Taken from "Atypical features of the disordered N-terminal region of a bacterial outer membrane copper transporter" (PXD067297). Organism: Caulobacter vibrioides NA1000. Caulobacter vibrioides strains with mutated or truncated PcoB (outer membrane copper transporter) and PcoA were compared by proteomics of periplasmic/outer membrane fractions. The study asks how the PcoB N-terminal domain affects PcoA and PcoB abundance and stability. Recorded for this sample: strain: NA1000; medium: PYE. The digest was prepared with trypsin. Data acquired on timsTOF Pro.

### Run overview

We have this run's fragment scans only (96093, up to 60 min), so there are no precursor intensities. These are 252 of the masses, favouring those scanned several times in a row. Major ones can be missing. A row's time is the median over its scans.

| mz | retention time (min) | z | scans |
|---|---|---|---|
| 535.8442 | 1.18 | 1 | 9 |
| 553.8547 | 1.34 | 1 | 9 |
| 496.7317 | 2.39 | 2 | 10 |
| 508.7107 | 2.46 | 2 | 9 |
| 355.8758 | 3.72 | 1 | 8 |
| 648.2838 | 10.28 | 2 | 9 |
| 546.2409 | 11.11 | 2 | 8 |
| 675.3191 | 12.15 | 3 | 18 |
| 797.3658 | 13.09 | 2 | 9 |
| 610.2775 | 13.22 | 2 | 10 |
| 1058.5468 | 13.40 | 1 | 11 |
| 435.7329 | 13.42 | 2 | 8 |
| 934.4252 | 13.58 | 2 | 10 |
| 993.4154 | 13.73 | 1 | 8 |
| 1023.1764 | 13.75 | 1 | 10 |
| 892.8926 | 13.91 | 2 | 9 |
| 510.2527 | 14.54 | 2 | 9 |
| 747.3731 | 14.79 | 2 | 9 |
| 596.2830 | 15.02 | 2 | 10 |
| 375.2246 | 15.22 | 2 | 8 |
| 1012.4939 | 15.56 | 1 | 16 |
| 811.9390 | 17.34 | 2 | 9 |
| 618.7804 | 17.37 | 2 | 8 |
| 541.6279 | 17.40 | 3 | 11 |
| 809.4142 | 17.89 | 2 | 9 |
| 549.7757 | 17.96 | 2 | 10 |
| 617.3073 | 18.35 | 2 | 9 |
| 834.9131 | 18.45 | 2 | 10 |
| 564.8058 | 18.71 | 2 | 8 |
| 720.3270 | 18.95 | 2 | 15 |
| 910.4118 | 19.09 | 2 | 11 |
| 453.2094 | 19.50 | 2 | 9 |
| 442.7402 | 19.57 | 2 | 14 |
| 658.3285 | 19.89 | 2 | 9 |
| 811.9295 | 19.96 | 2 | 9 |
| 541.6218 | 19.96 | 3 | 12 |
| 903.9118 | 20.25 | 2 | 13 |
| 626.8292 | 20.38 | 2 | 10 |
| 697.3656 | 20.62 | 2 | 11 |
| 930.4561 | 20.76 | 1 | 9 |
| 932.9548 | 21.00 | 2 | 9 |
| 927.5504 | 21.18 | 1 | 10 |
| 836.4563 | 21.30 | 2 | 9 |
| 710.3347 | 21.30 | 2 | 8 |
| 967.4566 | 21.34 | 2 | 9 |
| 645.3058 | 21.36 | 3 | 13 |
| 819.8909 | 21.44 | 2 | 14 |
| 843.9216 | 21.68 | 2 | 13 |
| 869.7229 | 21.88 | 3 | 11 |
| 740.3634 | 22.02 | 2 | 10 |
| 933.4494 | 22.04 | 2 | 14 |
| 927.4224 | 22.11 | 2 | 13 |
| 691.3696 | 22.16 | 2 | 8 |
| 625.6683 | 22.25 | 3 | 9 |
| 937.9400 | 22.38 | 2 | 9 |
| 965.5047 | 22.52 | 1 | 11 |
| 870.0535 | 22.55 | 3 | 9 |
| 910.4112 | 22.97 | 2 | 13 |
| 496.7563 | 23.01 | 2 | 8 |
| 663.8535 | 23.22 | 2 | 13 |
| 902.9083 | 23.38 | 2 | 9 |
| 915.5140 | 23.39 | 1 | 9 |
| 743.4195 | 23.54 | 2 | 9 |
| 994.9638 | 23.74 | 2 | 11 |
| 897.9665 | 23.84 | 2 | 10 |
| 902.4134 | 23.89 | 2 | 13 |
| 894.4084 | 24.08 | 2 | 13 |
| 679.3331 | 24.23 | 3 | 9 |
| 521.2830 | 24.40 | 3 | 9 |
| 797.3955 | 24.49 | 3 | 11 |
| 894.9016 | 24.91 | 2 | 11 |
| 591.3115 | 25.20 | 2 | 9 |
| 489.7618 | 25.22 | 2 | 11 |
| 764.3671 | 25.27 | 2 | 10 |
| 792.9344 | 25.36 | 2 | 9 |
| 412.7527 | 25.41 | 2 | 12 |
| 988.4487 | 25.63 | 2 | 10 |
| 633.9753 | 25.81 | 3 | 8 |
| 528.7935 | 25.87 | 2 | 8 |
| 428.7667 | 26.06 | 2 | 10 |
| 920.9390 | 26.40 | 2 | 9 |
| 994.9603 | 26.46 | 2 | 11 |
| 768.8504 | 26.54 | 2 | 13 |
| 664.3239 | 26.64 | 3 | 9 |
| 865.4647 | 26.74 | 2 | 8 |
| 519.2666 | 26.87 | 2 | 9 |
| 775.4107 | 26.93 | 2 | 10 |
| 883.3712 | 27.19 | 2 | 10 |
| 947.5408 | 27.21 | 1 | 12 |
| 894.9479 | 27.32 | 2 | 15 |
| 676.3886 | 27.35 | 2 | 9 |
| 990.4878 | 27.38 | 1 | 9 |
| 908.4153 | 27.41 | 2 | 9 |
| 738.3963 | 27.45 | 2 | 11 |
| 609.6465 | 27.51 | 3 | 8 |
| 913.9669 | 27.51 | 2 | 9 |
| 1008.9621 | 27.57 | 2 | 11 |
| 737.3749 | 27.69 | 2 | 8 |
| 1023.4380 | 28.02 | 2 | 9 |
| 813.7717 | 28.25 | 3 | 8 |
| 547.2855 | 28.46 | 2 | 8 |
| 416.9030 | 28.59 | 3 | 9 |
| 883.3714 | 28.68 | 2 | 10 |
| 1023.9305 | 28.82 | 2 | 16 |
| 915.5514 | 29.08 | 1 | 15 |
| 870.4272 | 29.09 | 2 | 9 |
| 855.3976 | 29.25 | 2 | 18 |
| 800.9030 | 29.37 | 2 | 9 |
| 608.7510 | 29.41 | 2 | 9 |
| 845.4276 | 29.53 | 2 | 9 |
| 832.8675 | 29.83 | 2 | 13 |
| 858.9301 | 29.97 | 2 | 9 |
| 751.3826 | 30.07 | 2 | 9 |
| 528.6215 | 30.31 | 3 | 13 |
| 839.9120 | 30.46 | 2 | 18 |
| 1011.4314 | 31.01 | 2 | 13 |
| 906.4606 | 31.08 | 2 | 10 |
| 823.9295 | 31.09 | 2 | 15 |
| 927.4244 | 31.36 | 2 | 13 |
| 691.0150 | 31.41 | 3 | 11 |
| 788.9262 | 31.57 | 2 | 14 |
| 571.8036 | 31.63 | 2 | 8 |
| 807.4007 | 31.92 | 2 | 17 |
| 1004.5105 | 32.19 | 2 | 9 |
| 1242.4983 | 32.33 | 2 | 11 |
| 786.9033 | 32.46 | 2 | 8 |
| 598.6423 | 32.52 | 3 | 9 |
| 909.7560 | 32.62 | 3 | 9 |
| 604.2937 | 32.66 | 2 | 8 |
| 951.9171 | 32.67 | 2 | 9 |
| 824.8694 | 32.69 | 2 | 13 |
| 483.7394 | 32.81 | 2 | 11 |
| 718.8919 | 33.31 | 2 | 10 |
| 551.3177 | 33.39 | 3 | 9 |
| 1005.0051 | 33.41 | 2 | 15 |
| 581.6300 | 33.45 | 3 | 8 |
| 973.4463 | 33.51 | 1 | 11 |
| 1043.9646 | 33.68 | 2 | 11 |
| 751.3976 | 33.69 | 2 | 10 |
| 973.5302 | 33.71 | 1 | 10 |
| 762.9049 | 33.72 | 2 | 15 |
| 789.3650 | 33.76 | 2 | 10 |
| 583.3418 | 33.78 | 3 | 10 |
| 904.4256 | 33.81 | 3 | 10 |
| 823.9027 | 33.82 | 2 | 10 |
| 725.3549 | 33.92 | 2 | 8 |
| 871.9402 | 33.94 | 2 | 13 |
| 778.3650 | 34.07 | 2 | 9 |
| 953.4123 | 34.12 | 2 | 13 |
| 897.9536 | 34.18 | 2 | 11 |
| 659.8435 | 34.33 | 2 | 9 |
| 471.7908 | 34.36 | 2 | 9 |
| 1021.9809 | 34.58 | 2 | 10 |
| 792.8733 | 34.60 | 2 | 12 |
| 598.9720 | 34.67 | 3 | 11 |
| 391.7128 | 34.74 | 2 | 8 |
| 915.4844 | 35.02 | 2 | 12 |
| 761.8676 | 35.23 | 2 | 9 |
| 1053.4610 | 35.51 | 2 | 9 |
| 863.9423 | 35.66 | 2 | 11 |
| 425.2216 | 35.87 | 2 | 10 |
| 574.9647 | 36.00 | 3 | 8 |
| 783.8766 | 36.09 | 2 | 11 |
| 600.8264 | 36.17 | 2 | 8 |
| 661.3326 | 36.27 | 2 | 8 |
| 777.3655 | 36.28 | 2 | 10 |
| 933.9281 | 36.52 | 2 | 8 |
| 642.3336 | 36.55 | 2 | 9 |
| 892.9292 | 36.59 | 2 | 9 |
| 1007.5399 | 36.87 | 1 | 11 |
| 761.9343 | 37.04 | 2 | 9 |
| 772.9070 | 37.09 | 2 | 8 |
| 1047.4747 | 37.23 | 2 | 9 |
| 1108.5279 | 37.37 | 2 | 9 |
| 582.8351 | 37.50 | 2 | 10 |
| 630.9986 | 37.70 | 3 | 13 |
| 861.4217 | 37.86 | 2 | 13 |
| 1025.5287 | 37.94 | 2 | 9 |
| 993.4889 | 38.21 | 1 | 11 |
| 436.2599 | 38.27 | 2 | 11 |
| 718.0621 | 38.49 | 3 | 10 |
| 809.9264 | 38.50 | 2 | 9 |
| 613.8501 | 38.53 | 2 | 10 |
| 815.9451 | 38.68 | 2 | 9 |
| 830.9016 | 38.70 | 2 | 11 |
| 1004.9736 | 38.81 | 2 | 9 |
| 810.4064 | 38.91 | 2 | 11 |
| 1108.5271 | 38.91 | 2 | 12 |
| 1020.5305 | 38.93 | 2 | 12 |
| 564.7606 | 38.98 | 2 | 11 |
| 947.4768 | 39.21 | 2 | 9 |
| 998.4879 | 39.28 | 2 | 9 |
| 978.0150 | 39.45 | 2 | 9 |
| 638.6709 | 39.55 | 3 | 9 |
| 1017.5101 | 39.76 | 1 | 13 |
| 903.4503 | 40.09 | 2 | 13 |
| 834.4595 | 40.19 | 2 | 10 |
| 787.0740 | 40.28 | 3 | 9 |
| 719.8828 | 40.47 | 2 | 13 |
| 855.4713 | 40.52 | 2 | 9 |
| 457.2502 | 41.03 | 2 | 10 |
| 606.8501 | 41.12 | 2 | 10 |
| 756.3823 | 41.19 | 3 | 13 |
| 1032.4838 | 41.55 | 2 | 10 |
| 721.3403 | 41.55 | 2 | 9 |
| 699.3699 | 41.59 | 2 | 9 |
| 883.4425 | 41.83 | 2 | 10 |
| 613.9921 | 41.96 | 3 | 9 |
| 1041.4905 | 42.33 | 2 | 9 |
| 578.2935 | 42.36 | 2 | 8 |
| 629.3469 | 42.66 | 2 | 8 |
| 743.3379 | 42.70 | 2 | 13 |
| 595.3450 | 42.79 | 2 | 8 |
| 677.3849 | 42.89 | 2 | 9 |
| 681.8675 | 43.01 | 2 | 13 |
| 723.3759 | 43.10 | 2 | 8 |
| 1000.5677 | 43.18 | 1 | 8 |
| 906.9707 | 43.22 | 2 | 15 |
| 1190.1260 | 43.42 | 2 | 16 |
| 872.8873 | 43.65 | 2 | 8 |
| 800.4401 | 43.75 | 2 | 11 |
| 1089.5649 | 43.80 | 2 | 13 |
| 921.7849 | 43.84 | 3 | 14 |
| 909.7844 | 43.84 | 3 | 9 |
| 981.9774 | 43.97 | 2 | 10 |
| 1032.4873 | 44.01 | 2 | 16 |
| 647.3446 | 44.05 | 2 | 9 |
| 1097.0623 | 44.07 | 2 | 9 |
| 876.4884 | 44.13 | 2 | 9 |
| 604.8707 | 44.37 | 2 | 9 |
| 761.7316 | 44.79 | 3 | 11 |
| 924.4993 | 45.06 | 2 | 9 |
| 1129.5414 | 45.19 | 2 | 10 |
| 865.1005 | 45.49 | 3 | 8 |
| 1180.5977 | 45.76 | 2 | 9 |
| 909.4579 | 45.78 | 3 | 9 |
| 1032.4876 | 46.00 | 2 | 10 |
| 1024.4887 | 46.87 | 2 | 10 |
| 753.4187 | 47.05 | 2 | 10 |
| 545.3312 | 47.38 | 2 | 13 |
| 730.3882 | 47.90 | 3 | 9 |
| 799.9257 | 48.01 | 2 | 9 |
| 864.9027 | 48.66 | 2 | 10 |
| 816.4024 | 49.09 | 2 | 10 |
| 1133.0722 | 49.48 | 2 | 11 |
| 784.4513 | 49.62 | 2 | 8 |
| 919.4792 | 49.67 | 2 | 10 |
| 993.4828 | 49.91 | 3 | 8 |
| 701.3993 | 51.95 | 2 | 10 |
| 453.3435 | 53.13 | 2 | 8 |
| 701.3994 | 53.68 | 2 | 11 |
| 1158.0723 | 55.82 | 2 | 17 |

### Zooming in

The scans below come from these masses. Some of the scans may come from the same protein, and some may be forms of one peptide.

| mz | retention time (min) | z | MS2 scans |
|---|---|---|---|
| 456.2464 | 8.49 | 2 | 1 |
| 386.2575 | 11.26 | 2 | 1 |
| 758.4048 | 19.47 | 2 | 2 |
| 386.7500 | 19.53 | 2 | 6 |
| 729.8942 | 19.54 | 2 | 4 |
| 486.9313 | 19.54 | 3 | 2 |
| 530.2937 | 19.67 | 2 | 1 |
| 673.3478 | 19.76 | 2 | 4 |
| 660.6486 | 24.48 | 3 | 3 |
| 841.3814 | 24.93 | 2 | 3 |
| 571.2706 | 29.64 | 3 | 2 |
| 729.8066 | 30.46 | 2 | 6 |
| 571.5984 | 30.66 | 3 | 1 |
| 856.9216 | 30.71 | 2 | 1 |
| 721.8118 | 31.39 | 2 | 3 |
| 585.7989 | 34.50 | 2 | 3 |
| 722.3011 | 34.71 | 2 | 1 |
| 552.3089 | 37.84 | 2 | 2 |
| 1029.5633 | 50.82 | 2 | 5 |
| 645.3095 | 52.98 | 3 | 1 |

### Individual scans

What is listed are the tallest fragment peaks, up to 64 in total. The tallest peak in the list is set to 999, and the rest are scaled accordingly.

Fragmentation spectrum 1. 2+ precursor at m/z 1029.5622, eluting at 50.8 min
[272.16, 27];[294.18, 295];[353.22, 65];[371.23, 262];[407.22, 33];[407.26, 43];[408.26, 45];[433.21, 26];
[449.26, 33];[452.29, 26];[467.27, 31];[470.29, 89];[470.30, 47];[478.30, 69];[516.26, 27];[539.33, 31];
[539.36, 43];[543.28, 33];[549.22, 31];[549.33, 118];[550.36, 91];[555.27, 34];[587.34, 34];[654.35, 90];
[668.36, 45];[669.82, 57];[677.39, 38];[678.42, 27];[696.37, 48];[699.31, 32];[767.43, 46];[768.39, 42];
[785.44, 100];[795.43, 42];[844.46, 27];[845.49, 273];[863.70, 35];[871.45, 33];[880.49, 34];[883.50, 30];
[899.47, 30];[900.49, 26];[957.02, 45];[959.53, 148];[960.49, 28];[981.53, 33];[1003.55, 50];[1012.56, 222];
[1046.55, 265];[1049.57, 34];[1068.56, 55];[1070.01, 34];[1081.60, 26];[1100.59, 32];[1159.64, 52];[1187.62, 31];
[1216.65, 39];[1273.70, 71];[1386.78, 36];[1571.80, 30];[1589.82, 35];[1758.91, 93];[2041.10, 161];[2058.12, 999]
Annotated peaks: y2 +FK at 294.18, y3 +L at 407.26, y4 +A at 478.30, y5 +A at 549.33, y6 +Q at 677.39, y8 +PA at 845.49, y9 +N at 959.53, y10 +S at 1046.55, y11 +L at 1159.64, y12 +N at 1273.70, y13 +L at 1386.78, y16++ +VSD at 844.46, y17 +A at 1758.91, b4 at 371.23, b5 +V at 470.30, b8 +SDL at 785.44, b9 +N at 899.47, b10 +L at 1012.56, y15-NH3 at 1571.80, y17-NH3++ at 871.45, b4-H2O at 353.22, b5-H2O at 452.29, b7-H2O at 654.35, b8-H2O at 767.43, b11-H2O at 1081.60, precursor at 2058.12
Peptide call: VSIAVSDLNLSNPAQAALFK (99%)
Source protein: UrcA family protein (CCNA_03906, A0A0H3IFN4)

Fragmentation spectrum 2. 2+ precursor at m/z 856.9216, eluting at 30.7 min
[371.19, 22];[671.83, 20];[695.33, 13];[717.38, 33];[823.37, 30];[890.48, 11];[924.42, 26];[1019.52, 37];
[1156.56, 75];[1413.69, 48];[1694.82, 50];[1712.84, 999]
Annotated peaks: y9 at 890.48, y10 +E at 1019.52, y11 +H at 1156.56, y12++ +W at 671.83, y13 +A at 1413.69, b4 at 371.19, b7 +WHE at 823.37, b8 +T at 924.42, precursor at 1712.84
Peptide call: DLAAWHETASANASLR (90%)
Source protein: ASC-1 homology domain protein (CCNA_00804, A0A0H3C5L6)

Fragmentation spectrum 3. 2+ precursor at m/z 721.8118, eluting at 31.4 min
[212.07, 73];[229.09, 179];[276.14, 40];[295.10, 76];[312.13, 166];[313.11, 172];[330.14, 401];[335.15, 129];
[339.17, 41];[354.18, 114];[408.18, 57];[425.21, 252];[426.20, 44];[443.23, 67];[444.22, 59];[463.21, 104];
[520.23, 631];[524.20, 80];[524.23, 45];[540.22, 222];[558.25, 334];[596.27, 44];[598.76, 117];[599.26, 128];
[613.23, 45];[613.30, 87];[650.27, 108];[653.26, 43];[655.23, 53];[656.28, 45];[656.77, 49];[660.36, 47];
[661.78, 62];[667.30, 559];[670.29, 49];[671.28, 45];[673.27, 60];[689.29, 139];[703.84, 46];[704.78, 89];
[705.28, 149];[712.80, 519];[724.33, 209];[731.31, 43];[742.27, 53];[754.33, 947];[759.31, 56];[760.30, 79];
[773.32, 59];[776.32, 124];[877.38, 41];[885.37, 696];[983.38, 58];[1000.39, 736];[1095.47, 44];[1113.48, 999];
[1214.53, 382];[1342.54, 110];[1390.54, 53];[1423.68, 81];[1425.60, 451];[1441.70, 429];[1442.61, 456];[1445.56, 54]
Annotated peaks: y2 +C(cam)R at 335.15, y3 +Q at 463.21, y4 +G at 520.23, y5 +F at 667.30, y6 +S at 754.33, y7 +M at 885.37, y8 +D at 1000.39, y9 +L at 1113.48, y10 +T at 1214.53, b2 +NN at 229.09, b3 +T at 330.14, b4 +L at 443.23, b5 +D at 558.25, b6 +M at 689.29, b7 +S at 776.32, y5-NH3 at 650.27, y8-NH3 at 983.38, y9-H2O at 1095.47, y10-H2O++ at 598.76, y10-NH3++ at 599.26, y11-NH3++ at 656.28, b2-NH3 at 212.07, b3-H2O at 312.13, b3-NH3 at 313.11, b4-H2O at 425.21, b4-NH3 at 426.20, b6-H2O at 671.28, precursor-H2O++ at 712.80, precursor at 1442.61
Peptide call: NNTLDMSFGQC(cam)R (99%)
Source protein: UrcA family protein (CCNA_03906, A0A0H3IFN4)

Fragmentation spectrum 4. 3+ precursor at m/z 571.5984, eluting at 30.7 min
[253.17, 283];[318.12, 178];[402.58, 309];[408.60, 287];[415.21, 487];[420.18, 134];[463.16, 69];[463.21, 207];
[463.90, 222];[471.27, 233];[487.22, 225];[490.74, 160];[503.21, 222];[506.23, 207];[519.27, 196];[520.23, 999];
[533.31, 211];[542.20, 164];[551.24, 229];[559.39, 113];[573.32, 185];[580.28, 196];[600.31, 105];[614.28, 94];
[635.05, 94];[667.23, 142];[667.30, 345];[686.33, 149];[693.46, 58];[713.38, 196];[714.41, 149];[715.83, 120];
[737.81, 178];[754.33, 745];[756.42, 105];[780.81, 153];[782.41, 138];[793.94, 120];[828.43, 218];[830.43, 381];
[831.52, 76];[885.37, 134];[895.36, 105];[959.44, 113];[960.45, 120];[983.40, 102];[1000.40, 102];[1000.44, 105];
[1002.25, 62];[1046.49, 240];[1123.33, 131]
Annotated peaks: y3 +QC(cam)R at 463.21, y4 +G at 520.23, y5 +F at 667.30, y6 +S at 754.33, y7 +M at 885.37, y8 +D at 1000.40, b5 at 600.31, b7 +LD at 828.43, b9 +MS at 1046.49, y2-NH3 at 318.12, y4-NH3 at 503.21, b2-NH3 at 253.17, int. RNN(deam)T at 487.22
Peptide call: LRNN(deam)TLDMSFGQC(cam)R (50%); or LRN(deam)NTLDMSFGQC(cam)R (50%)
Source protein: UrcA family protein (CCNA_03906, A0A0H3IFN4)

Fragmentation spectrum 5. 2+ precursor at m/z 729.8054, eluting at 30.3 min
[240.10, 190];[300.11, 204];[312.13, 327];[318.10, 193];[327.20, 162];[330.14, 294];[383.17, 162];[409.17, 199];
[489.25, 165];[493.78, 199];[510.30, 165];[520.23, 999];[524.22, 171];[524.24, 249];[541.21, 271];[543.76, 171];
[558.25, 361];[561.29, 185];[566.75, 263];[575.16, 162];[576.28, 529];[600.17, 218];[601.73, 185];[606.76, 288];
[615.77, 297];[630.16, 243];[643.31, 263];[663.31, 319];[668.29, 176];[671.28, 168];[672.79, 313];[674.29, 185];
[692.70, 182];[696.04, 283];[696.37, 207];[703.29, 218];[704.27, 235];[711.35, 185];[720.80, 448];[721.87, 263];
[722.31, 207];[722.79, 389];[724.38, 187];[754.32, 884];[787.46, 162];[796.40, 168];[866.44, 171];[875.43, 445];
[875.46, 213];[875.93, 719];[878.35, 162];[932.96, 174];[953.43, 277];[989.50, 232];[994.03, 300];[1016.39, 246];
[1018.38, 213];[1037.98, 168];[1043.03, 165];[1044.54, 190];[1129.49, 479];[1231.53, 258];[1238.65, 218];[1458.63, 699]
Compared with scan 3, the neutral mass is about 15.99 Da heavier. Recurring here: scan 3's b3, b5, y4 and y6. Shifted by that mass: scan 3's y8 to 1016.39, y9 to 1129.49.
Annotated peaks: y4 at 520.23, y6 +SF at 754.32, y8 +DM(ox) at 1016.39, y9 +L at 1129.49, y10++ +T at 615.77, y11++ +N at 672.79, b3 +NNT at 330.14, b5 +LD at 558.25, y10-H2O++ at 606.76, b3-H2O at 312.13, precursor-H2O++ at 720.80
Peptide call: NNTLDM(ox)SFGQC(cam)R (99%)
Source protein: UrcA family protein (CCNA_03906, A0A0H3IFN4)

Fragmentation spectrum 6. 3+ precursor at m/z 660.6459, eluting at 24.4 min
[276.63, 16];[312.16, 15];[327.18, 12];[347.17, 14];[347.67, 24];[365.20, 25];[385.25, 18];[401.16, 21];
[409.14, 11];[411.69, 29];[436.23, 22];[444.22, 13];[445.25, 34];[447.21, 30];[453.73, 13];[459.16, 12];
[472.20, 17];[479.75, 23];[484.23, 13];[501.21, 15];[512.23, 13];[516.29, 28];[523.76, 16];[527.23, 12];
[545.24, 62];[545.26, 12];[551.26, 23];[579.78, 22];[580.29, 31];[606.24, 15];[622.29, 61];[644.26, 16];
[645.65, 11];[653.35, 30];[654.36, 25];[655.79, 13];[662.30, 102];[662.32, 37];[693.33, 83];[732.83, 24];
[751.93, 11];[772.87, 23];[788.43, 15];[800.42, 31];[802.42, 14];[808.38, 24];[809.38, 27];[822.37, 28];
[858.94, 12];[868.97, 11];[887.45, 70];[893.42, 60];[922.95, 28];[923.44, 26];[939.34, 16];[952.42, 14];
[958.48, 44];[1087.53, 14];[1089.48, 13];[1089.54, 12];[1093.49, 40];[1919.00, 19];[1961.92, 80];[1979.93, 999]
Annotated peaks: y4 at 445.25, y5 +A at 516.29, y6 +H at 653.35, y6++ at 327.18, y7 +F at 800.42, y8 +S at 887.45, y8++ at 444.22, y9 +A at 958.48, y9++ at 479.75, y10 +E at 1087.53, y11++ +A at 579.78, y15++ at 772.87, y16++ +A at 808.38, b4 at 365.20, b5 +A at 436.23, b6 +D at 551.26, b7 +A at 622.29, b8 +A at 693.33, b8++ at 347.17, b9 +E at 822.37, b9++ at 411.69, b10 +A at 893.42, b10++ at 447.21, b12 +EA at 1093.49, b15++ +SFH at 732.83, precursor at 1979.93, int. AEAE at 401.16, int. FHAQ at 484.23, y11++ M+1 at 580.29
Peptide call: HGAVADAAEAEASFHAQAAR (99%)
Source protein: ASC-1 homology domain protein (CCNA_00804, A0A0H3C5L6)

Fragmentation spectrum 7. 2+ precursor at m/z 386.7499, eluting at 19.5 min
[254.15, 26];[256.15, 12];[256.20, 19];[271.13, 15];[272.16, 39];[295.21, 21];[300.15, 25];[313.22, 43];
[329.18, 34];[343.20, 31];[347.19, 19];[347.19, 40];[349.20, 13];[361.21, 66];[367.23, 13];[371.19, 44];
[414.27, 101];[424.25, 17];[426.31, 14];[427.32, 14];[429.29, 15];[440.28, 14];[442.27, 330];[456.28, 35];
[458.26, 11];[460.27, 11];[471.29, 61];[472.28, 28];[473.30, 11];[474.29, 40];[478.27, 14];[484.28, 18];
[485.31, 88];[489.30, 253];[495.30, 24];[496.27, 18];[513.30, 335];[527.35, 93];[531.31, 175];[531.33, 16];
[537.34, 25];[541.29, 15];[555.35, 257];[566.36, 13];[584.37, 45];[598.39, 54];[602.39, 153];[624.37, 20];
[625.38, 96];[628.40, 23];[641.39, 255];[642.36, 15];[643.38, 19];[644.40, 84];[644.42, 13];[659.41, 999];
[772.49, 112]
Annotated peaks: y3 +Q(deam)AK at 347.19, y4 +I at 460.27, y6 +AL at 644.40, b3 +KAL at 313.22, b4 +I at 426.31, b5 +Q(deam) at 555.35, y3-H2O at 329.18, y4-H2O at 442.27, b3-H2O at 295.21, b5-H2O at 537.34, a5 at 527.35, precursor at 772.49
Peptide call: KALIQ(deam)AK (35%); or other (65%)
Source protein: UrcA family protein (CCNA_03906, A0A0H3IFN4), if the peptide is right

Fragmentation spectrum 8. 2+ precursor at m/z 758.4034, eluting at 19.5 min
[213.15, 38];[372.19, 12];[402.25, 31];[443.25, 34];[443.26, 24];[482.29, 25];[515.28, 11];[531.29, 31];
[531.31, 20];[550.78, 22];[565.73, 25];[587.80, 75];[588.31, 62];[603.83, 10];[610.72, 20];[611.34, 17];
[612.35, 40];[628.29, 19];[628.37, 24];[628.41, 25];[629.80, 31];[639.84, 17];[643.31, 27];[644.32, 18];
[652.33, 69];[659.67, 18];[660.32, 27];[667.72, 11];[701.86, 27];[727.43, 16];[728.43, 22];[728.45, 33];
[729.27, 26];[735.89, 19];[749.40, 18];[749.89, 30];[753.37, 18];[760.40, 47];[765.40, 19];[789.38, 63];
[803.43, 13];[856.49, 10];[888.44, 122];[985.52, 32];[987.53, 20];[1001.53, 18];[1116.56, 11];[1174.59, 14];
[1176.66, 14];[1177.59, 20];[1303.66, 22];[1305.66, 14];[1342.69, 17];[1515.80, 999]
Annotated peaks: y3 +VQR at 402.25, y4 +E at 531.29, y5 +E at 660.32, y6 +E at 789.38, y7 +V at 888.44, y9 +TK(cam) at 1174.59, y9++ at 587.80, y10 +E at 1303.66, y10++ at 652.33, y11++ +V at 701.86, b4 at 443.25, b5 +K(cam) at 628.37, b6 +V at 727.43, b7 +E at 856.49, b8 +E at 985.52, y5-NH3 at 643.31, b5-NH3 at 611.34, precursor-H2O++ at 749.40, precursor-NH3++ at 749.89, precursor at 1515.80
Peptide call: IVETK(cam)VEEEVQR (90%)
Source protein: Pole-organizing protein popZ (popZ, A0A0H3C7Y4)

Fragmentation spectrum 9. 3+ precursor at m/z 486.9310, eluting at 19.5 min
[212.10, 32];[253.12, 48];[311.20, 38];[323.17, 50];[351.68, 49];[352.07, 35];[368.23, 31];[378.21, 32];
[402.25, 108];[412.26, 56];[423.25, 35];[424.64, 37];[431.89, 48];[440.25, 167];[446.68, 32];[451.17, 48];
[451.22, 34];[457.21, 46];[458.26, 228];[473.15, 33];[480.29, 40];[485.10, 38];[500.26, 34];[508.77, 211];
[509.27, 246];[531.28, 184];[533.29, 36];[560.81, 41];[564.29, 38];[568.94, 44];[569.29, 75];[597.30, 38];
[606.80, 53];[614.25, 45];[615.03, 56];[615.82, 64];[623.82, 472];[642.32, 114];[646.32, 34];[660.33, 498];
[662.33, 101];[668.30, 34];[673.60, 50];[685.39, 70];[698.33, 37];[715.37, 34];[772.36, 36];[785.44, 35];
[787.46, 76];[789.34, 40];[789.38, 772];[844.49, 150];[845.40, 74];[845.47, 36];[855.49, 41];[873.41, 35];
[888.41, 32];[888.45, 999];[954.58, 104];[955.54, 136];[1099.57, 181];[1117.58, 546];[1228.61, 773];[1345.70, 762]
Compared with scan 8, the neutral mass is about 57.02 Da lighter. Shared peaks include that scan's y3, y5, y6 and y7. Shifted by that mass, divided by the ion's charge: that scan's y9 to 1117.58, y10++ to 623.82.
Annotated peaks: y3 +VQR at 402.25, y5 +EE at 660.33, y6 +E at 789.38, y7 +V at 888.45, y8++ +K at 508.77, y9 +T at 1117.58, y10++ +E at 623.82, y11 +V at 1345.70, y5-H2O at 642.32, y8-NH3++ at 500.26, y9-H2O at 1099.57, y10-H2O at 1228.61, int. VETK at 458.26, y8++ M+1 at 509.27
Peptide call: IVETKVEEEVQR (99%)
Source protein: Pole-organizing protein popZ (popZ, A0A0H3C7Y4)

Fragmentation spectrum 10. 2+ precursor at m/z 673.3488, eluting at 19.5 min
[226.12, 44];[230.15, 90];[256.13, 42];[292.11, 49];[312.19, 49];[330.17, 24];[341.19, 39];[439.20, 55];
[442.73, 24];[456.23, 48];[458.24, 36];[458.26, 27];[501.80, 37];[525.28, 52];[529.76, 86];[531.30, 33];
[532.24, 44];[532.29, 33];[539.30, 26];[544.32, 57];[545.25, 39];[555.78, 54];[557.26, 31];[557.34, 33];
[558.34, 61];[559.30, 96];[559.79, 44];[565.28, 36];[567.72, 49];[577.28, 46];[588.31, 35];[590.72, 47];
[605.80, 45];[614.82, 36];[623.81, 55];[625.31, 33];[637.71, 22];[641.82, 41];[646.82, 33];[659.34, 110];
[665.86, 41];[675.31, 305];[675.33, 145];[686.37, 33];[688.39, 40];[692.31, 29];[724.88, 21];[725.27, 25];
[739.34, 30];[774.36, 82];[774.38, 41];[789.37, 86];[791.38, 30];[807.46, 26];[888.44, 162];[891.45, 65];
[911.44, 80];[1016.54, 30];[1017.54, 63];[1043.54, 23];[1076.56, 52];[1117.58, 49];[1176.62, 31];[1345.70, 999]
Against scan 9, the neutral mass is about 113.09 Da lighter. The peaks in common include that scan's y6, y7, y9 and y10++.
Annotated peaks: y6 at 789.37, y7 +V at 888.44, y8 +K at 1016.54, y9 +T at 1117.58, y9++ at 559.30, y10++ +E at 623.81, b3 +VET at 330.17, b4 +K at 458.26, b5 +V at 557.34, b6 +E at 686.37, b9 +EEV at 1043.54, y10-H2O++ at 614.82, b10-H2O++ at 577.28, precursor at 1345.70
Peptide call: VETKVEEEVQR (99%)
Source protein: Pole-organizing protein popZ (popZ, A0A0H3C7Y4)

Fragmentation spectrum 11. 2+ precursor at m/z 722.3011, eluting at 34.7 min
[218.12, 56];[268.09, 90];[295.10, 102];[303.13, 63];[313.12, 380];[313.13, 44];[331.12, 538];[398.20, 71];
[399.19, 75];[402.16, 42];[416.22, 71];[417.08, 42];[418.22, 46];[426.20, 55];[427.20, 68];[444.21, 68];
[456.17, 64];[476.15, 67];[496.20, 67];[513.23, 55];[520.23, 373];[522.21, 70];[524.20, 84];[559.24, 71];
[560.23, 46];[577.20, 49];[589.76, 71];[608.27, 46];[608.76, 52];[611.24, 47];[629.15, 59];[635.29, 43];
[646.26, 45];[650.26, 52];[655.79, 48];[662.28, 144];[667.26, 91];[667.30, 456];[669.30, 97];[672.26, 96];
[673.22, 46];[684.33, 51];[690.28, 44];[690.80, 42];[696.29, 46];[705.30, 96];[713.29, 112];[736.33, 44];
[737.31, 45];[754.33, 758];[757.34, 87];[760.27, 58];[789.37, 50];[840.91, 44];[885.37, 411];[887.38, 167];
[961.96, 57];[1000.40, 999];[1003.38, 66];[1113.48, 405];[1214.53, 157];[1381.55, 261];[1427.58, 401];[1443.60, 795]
Compared with scan 3, this peptide measures about 0.98 Da heavier. Recurring here: that scan's y4, y5, y6, y7, y8, y9 and y10. Shifted by that mass: that scan's b3 to 331.12, b4 to 444.21, b5 to 559.24, b6 to 690.28.
Annotated peaks: y4 at 520.23, y5 +F at 667.30, y6 +S at 754.33, y7 +M at 885.37, y8 +D at 1000.40, y9 +L at 1113.48, y10 +T at 1214.53, b3 +N(deam)NT at 331.12, b4 +L at 444.21, b5 +D at 559.24, b6 +M at 690.28, y6-NH3 at 737.31, y11-H2O++ at 655.79, b3-H2O at 313.12, b4-H2O at 426.20, b6-H2O at 672.26, a3 at 303.13, a4 at 416.22, a6 at 662.28, precursor-H2O++ at 713.29, precursor at 1443.60
Peptide call: N(deam)NTLDMSFGQC(cam)R (75%); or NN(deam)TLDMSFGQC(cam)R (25%)
Source protein: UrcA family protein (CCNA_03906, A0A0H3IFN4)

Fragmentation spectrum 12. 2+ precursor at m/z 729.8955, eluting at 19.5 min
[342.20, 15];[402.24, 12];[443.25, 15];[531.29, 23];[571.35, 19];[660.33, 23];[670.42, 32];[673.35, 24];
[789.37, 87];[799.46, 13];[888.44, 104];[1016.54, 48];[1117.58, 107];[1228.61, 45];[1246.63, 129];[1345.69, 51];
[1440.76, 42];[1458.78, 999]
The same neutral mass as scan 9, in a different charge state and at about the same time. The peaks in common include that scan's y3, y5, y6, y7, y9 and y11.
Annotated peaks: y3 +VQR at 402.24, y4 +E at 531.29, y5 +E at 660.33, y6 +E at 789.37, y7 +V at 888.44, y8 +K at 1016.54, y9 +T at 1117.58, y10 +E at 1246.63, y11 +V at 1345.69, y11++ at 673.35, b3 +IVE at 342.20, b4 +T at 443.25, b5 +K at 571.35, b6 +V at 670.42, b7 +E at 799.46, y10-H2O at 1228.61, precursor at 1458.78
Peptide call: IVETKVEEEVQR (99%)
Source protein: Pole-organizing protein popZ (popZ, A0A0H3C7Y4)

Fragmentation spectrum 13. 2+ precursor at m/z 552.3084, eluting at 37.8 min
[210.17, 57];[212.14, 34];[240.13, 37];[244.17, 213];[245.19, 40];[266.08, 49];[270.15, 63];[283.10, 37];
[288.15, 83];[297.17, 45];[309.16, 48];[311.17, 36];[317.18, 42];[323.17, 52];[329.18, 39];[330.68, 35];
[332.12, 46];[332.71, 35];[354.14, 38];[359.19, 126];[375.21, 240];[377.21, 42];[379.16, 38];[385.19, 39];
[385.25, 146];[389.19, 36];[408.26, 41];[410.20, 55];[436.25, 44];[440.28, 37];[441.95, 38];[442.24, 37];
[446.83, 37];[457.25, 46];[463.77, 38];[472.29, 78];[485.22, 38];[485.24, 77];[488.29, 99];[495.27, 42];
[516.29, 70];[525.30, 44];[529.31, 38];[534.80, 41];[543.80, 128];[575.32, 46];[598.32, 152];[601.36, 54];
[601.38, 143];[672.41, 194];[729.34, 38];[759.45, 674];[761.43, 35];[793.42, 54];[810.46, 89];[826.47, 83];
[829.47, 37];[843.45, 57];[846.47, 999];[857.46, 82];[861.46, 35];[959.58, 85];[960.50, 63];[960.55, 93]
Annotated peaks: y2 +PK at 244.17, y3 +M at 375.21, y4 +L at 488.29, y5 +L at 601.38, y6 +A at 672.41, y7 +S at 759.45, y8 +S at 846.47, y9 +L at 959.58, b3-H2O at 240.13, b6-H2O at 485.24, b7-H2O at 598.32, precursor-NH3++ at 543.80, int. SLS-H2O at 270.15, int. SLS at 288.15, int. LSSA at 359.19
Peptide call: GSLSSALLMPK (99%)
Source protein: Pole-organizing protein popZ (popZ, A0A0H3C7Y4)

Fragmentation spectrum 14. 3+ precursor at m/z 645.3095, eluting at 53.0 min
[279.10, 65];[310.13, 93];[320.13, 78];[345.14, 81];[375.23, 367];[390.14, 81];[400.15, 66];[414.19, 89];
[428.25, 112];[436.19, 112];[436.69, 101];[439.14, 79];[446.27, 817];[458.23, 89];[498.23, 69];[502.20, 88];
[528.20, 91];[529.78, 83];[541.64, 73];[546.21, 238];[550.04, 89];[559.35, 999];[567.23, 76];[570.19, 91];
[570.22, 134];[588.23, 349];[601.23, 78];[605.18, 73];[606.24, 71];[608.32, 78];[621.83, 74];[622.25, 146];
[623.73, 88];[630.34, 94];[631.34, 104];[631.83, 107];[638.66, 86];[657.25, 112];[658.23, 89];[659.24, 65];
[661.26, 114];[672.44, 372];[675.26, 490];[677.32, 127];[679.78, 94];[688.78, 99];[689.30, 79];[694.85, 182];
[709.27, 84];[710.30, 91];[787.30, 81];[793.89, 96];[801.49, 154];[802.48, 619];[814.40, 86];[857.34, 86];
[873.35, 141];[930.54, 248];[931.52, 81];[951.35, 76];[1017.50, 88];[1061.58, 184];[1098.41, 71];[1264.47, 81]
Annotated peaks: y3 +SIR at 375.23, y4 +A at 446.27, y5 +L at 559.35, y6 +I at 672.44, y7 +E at 801.49, y11++ at 630.34, y12++ +E at 694.85, b6 at 675.26, b8 +PT at 873.35, y14-NH3++ at 793.89, b4-H2O at 400.15, b5-H2O at 528.20, b6-H2O at 657.25, b6-NH3 at 658.23, int. SQE at 345.14, int. PTMEE at 588.23
Peptide call: SDQSQEPTMEEILASIR (99%)
Source protein: Pole-organizing protein popZ (popZ, A0A0H3C7Y4)

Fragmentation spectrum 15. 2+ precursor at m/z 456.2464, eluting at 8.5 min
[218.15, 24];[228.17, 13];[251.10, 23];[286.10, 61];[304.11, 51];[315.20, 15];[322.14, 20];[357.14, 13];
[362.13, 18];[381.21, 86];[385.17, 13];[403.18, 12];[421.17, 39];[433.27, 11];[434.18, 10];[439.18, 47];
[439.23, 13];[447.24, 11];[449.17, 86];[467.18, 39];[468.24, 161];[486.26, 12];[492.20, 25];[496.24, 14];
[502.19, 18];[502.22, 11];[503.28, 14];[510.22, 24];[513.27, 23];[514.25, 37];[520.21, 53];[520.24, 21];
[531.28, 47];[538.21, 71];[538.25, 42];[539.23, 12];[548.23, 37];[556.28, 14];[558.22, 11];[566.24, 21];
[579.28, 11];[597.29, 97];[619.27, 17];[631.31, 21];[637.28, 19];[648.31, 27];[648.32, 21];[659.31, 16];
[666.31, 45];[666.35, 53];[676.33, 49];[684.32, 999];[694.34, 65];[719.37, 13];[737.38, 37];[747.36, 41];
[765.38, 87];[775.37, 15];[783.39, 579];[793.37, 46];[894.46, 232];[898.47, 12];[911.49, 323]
Annotated peaks: y2 +AK at 218.15, y3 +Y at 381.21, y4 +S at 468.24, y5 +E at 597.29, y6 +S at 684.32, y7 +V at 783.39, b2 +KV at 228.17, b3 +S at 315.20, b5 +ES at 531.28, b6 +Y at 694.34, b7 +A at 765.38, y5-H2O at 579.28, y6-H2O at 666.31, b5-H2O at 513.27, b5-NH3 at 514.25, b6-H2O at 676.33, b7-H2O at 747.36, a5 at 503.28, a6 at 666.35, a7 at 737.38, precursor-H2O++ at 447.24, precursor at 911.49, int. SY at 251.10, int. SES-H2O at 286.10, int. SES at 304.11, int. SYA at 322.14, int. VSES at 403.18, int. SESY at 467.18
Peptide call: KVSESYAK (99%)
Source protein: ASC-1 homology domain protein (CCNA_00804, A0A0H3C5L6)

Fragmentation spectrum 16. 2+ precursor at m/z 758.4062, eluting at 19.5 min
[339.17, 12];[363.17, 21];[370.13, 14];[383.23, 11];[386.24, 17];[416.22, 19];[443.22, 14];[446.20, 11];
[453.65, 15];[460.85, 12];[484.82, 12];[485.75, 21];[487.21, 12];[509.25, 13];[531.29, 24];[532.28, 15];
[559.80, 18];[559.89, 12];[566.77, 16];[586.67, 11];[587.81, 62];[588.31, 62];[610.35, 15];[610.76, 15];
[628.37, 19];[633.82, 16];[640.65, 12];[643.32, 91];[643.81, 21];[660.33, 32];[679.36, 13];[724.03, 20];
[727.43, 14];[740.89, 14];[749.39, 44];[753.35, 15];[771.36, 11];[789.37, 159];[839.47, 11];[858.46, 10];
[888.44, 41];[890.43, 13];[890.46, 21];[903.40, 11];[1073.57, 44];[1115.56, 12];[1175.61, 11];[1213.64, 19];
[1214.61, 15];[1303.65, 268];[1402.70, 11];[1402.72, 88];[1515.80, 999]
Same precursor as scan 8 and at about the same time. Shared peaks include scan 8's b5, b6, y4, y5, y6, y7, y9++ and y10.
Annotated peaks: y4 at 531.29, y5 +E at 660.33, y6 +E at 789.37, y7 +V at 888.44, y8 +K(cam) at 1073.57, y9++ +T at 587.81, y10 +E at 1303.65, y11 +V at 1402.72, b5 at 628.37, b6 +V at 727.43, b10 at 1213.64, y6-H2O at 771.36, y10-H2O++ at 643.32, y10-NH3++ at 643.81, b5-H2O at 610.35, b7-NH3 at 839.47, precursor-H2O++ at 749.39, precursor at 1515.80
Peptide call: IVETK(cam)VEEEVQR (90%)
Source protein: Pole-organizing protein popZ (popZ, A0A0H3C7Y4)

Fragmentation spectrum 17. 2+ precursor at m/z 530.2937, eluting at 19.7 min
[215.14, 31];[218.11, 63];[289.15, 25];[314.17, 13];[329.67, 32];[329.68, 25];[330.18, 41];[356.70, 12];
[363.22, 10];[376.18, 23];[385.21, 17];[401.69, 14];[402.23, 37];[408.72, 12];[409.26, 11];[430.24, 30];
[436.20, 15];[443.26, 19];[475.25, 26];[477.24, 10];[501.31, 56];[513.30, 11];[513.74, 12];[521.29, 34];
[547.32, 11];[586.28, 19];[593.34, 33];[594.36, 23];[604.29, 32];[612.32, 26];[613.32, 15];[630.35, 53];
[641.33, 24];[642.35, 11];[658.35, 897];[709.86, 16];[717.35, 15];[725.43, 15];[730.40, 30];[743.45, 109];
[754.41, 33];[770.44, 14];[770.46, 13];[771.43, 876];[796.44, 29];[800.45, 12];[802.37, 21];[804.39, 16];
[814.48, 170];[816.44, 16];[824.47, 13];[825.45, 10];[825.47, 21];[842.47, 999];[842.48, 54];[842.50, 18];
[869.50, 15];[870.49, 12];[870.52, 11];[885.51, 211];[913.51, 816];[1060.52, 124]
Annotated peaks: y2 +AQ at 218.11, y3 +A at 289.15, y4 +L at 402.23, y6 +VE at 630.35, b4 at 430.24, b6 +VE at 658.35, b6++ at 329.68, b7 +L at 771.43, b8 +A at 842.47, b9 +A at 913.51, y4-NH3 at 385.21, y6-NH3 at 613.32, b6-NH3 at 641.33, b7-NH3 at 754.41, b8-H2O at 824.47, b8-NH3 at 825.45, a8 at 814.48, a9 at 885.51, precursor-H2O++ at 521.29, int. ELA at 314.17
Peptide call: RATTVELAAQ (99%)
Source protein: UrcA family protein (CCNA_03906, A0A0H3IFN4)

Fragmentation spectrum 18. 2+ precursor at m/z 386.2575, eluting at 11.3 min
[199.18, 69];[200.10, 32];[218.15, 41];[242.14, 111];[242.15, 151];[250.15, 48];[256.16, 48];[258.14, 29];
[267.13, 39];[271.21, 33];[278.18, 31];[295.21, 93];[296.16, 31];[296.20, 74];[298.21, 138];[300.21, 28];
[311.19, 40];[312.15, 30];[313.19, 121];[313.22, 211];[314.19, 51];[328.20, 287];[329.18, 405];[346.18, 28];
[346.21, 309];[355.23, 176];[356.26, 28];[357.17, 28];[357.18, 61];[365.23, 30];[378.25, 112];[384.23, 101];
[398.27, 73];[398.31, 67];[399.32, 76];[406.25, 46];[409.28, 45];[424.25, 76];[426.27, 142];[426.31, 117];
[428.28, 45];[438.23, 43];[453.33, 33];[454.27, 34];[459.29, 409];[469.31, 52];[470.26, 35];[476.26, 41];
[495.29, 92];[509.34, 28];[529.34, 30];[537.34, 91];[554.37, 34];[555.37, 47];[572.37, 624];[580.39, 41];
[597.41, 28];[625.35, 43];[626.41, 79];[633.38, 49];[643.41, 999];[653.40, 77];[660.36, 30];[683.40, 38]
Annotated peaks: y2 +AK at 218.15, y3 +Q at 346.21, y4 +I at 459.29, y5 +L at 572.37, y6 +A at 643.41, b3 +KAL at 313.22, b4 +I at 426.31, b5 +Q at 554.37, y3-H2O at 328.20, y3-NH3 at 329.18, y5-NH3++ at 278.18, b3-H2O at 295.21, b3-NH3 at 296.20, b4-NH3 at 409.28, b5-NH3 at 537.34, a4 at 398.31, int. QA at 200.10, int. IQ at 242.15, int. ALI at 298.21, int. IQA at 313.19, int. LIQ at 355.23
Peptide call: KALIQAK (99%)
Source protein: UrcA family protein (CCNA_03906, A0A0H3IFN4)

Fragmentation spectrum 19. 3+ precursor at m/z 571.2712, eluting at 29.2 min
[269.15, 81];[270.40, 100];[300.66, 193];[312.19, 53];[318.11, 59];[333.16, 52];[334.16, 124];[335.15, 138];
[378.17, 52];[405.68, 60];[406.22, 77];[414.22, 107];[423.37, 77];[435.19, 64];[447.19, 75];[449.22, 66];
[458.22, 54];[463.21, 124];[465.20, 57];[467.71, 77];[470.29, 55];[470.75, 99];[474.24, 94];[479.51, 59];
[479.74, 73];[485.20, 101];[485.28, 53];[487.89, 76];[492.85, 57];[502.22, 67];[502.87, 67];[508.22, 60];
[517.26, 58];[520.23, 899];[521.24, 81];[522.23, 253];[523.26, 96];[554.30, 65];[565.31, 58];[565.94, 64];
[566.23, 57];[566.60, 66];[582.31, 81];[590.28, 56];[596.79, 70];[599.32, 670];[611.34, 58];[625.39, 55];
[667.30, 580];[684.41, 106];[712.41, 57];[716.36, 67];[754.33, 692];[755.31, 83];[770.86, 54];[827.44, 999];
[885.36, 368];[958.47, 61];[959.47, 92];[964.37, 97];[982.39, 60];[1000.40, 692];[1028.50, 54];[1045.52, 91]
Compared with scan 3, the neutral mass is about 269.18 Da heavier. The peaks in common include scan 3's y2, y3, y4, y5, y6, y7 and y8. Shifted by that mass: scan 3's b3 to 599.32 (b5 here), b4 to 712.41 (b6 here), b5 to 827.44 (b7 here), b6 to 958.47 (b8 here), b7 to 1045.52 (b9 here).
Annotated peaks: y2 +C(cam)R at 335.15, y3 +Q at 463.21, y4 +G at 520.23, y5 +F at 667.30, y5++ at 334.16, y6 +S at 754.33, y7 +M at 885.36, y8 +D at 1000.40, b5 at 599.32, b6 +L at 712.41, b7 +D at 827.44, b7++ at 414.22, b8 +M at 958.47, b8++ at 479.74, b9 +S at 1045.52, b9++ at 523.26, b10++ +F at 596.79, y4-H2O at 502.22, y8-H2O at 982.39, b5-NH3 at 582.31, b9-NH3 at 1028.50, a6 at 684.41, int. FGQ at 333.16, int. LDMS at 447.19
Peptide call: LRNNTLDMSFGQC(cam)R (99%)
Source protein: UrcA family protein (CCNA_03906, A0A0H3IFN4)

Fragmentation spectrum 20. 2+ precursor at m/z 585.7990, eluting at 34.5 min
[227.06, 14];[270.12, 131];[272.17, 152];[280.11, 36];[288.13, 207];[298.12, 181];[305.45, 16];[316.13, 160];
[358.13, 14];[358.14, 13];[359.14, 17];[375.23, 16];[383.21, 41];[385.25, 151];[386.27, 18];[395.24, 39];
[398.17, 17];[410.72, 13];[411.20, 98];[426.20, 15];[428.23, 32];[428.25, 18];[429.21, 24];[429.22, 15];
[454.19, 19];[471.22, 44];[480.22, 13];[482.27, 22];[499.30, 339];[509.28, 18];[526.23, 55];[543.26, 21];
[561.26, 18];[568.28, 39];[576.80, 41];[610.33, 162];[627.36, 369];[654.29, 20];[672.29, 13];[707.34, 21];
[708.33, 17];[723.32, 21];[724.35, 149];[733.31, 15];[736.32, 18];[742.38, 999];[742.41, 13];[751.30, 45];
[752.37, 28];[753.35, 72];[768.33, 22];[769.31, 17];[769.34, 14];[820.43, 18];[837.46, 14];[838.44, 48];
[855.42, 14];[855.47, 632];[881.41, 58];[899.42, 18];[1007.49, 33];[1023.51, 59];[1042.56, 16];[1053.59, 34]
Annotated peaks: y2 +PR at 272.17, y3 +L at 385.25, y4 +N at 499.30, y5 +Q at 627.36, y6 +D at 742.38, y7 +L at 855.47, y7++ at 428.23, b2 +EW at 316.13, b3 +L at 429.22, b5 +DQ at 672.29, b7 +NL at 899.42, y4-NH3 at 482.27, y5-NH3 at 610.33, y7-H2O at 837.46, y7-NH3 at 838.44, b2-H2O at 298.12, b3-H2O at 411.20, b4-H2O at 526.23, b5-H2O at 654.29, b6-H2O at 768.33, b6-NH3 at 769.31, b7-H2O at 881.41, a2 at 288.13, precursor-H2O++ at 576.80, int. DQN at 358.14, int. LDQN at 471.22, int. WLDQ at 543.26
Peptide call: EWLDQNLPR (99%)
Source protein: Pole-organizing protein popZ (popZ, A0A0H3C7Y4)

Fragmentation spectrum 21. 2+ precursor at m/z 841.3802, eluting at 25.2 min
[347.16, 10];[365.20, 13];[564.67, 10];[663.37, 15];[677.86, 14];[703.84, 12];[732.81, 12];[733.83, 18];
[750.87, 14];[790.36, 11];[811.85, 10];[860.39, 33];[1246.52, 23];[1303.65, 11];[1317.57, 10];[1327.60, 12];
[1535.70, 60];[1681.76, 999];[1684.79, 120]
Annotated peaks: y8 at 860.39, y12 at 1246.52, y13 +A at 1317.57, b4 at 365.20, b14 at 1327.60, b16 +HA at 1535.70, precursor at 1681.76
Peptide call: HGAVADAAEAEASFHAQ (90%)
Source protein: ASC-1 homology domain protein (CCNA_00804, A0A0H3C5L6)

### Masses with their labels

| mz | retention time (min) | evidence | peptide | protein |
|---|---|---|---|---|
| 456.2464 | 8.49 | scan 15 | KVSESYAK | ASC-1 homology domain protein (A0A0H3C5L6) |
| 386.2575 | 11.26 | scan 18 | KALIQAK | UrcA family protein (A0A0H3IFN4) |
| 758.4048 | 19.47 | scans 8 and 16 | IVETK(cam)VEEEVQR | popZ |
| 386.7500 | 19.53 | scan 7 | KALIQ(deam)AK (only a guess) | UrcA family protein (A0A0H3IFN4), if the peptide is right |
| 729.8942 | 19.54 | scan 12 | IVETKVEEEVQR | popZ |
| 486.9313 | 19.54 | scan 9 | IVETKVEEEVQR | popZ |
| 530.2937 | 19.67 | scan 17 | RATTVELAAQ | UrcA family protein (A0A0H3IFN4) |
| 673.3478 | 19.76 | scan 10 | VETKVEEEVQR | popZ |
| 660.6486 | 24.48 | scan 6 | HGAVADAAEAEASFHAQAAR | ASC-1 homology domain protein (A0A0H3C5L6) |
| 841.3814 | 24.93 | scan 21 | HGAVADAAEAEASFHAQ | ASC-1 homology domain protein (A0A0H3C5L6) |
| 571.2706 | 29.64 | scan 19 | LRNNTLDMSFGQC(cam)R | UrcA family protein (A0A0H3IFN4) |
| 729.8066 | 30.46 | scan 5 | NNTLDM(ox)SFGQC(cam)R | UrcA family protein (A0A0H3IFN4) |
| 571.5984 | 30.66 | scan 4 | LRNN(deam)TLDMSFGQC(cam)R (site uncertain) | UrcA family protein (A0A0H3IFN4) |
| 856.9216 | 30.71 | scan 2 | DLAAWHETASANASLR | ASC-1 homology domain protein (A0A0H3C5L6) |
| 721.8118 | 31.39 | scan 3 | NNTLDMSFGQC(cam)R | UrcA family protein (A0A0H3IFN4) |
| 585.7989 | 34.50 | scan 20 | EWLDQNLPR | popZ |
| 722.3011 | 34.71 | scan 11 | N(deam)NTLDMSFGQC(cam)R (site uncertain) | UrcA family protein (A0A0H3IFN4) |
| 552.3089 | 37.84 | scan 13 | GSLSSALLMPK | popZ |
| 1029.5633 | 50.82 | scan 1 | VSIAVSDLNLSNPAQAALFK | UrcA family protein (A0A0H3IFN4) |
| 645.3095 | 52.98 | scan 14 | SDQSQEPTMEEILASIR | popZ |

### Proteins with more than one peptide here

- Scans 1, 3, 4, 5, 11, 17, 18 and 19: 5 peptides of UrcA family protein (CCNA_03906, A0A0H3IFN4). These scans cover residues 37-56, 71-84 and 101-117 of its 117 residues. Scan 7 may belong here too.
- Scans 2, 6, 15 and 21: 4 peptides of ASC-1 homology domain protein (CCNA_00804, A0A0H3C5L6). These scans cover residues 99-114, 120-127 and 137-156 of its 161 residues.
- Scans 8, 9, 10, 12, 13, 14, 16 and 20: 5 peptides of Pole-organizing protein popZ (popZ, A0A0H3C7Y4). These scans cover residues 2-18, 121-131 and 150-170 of its 177 residues.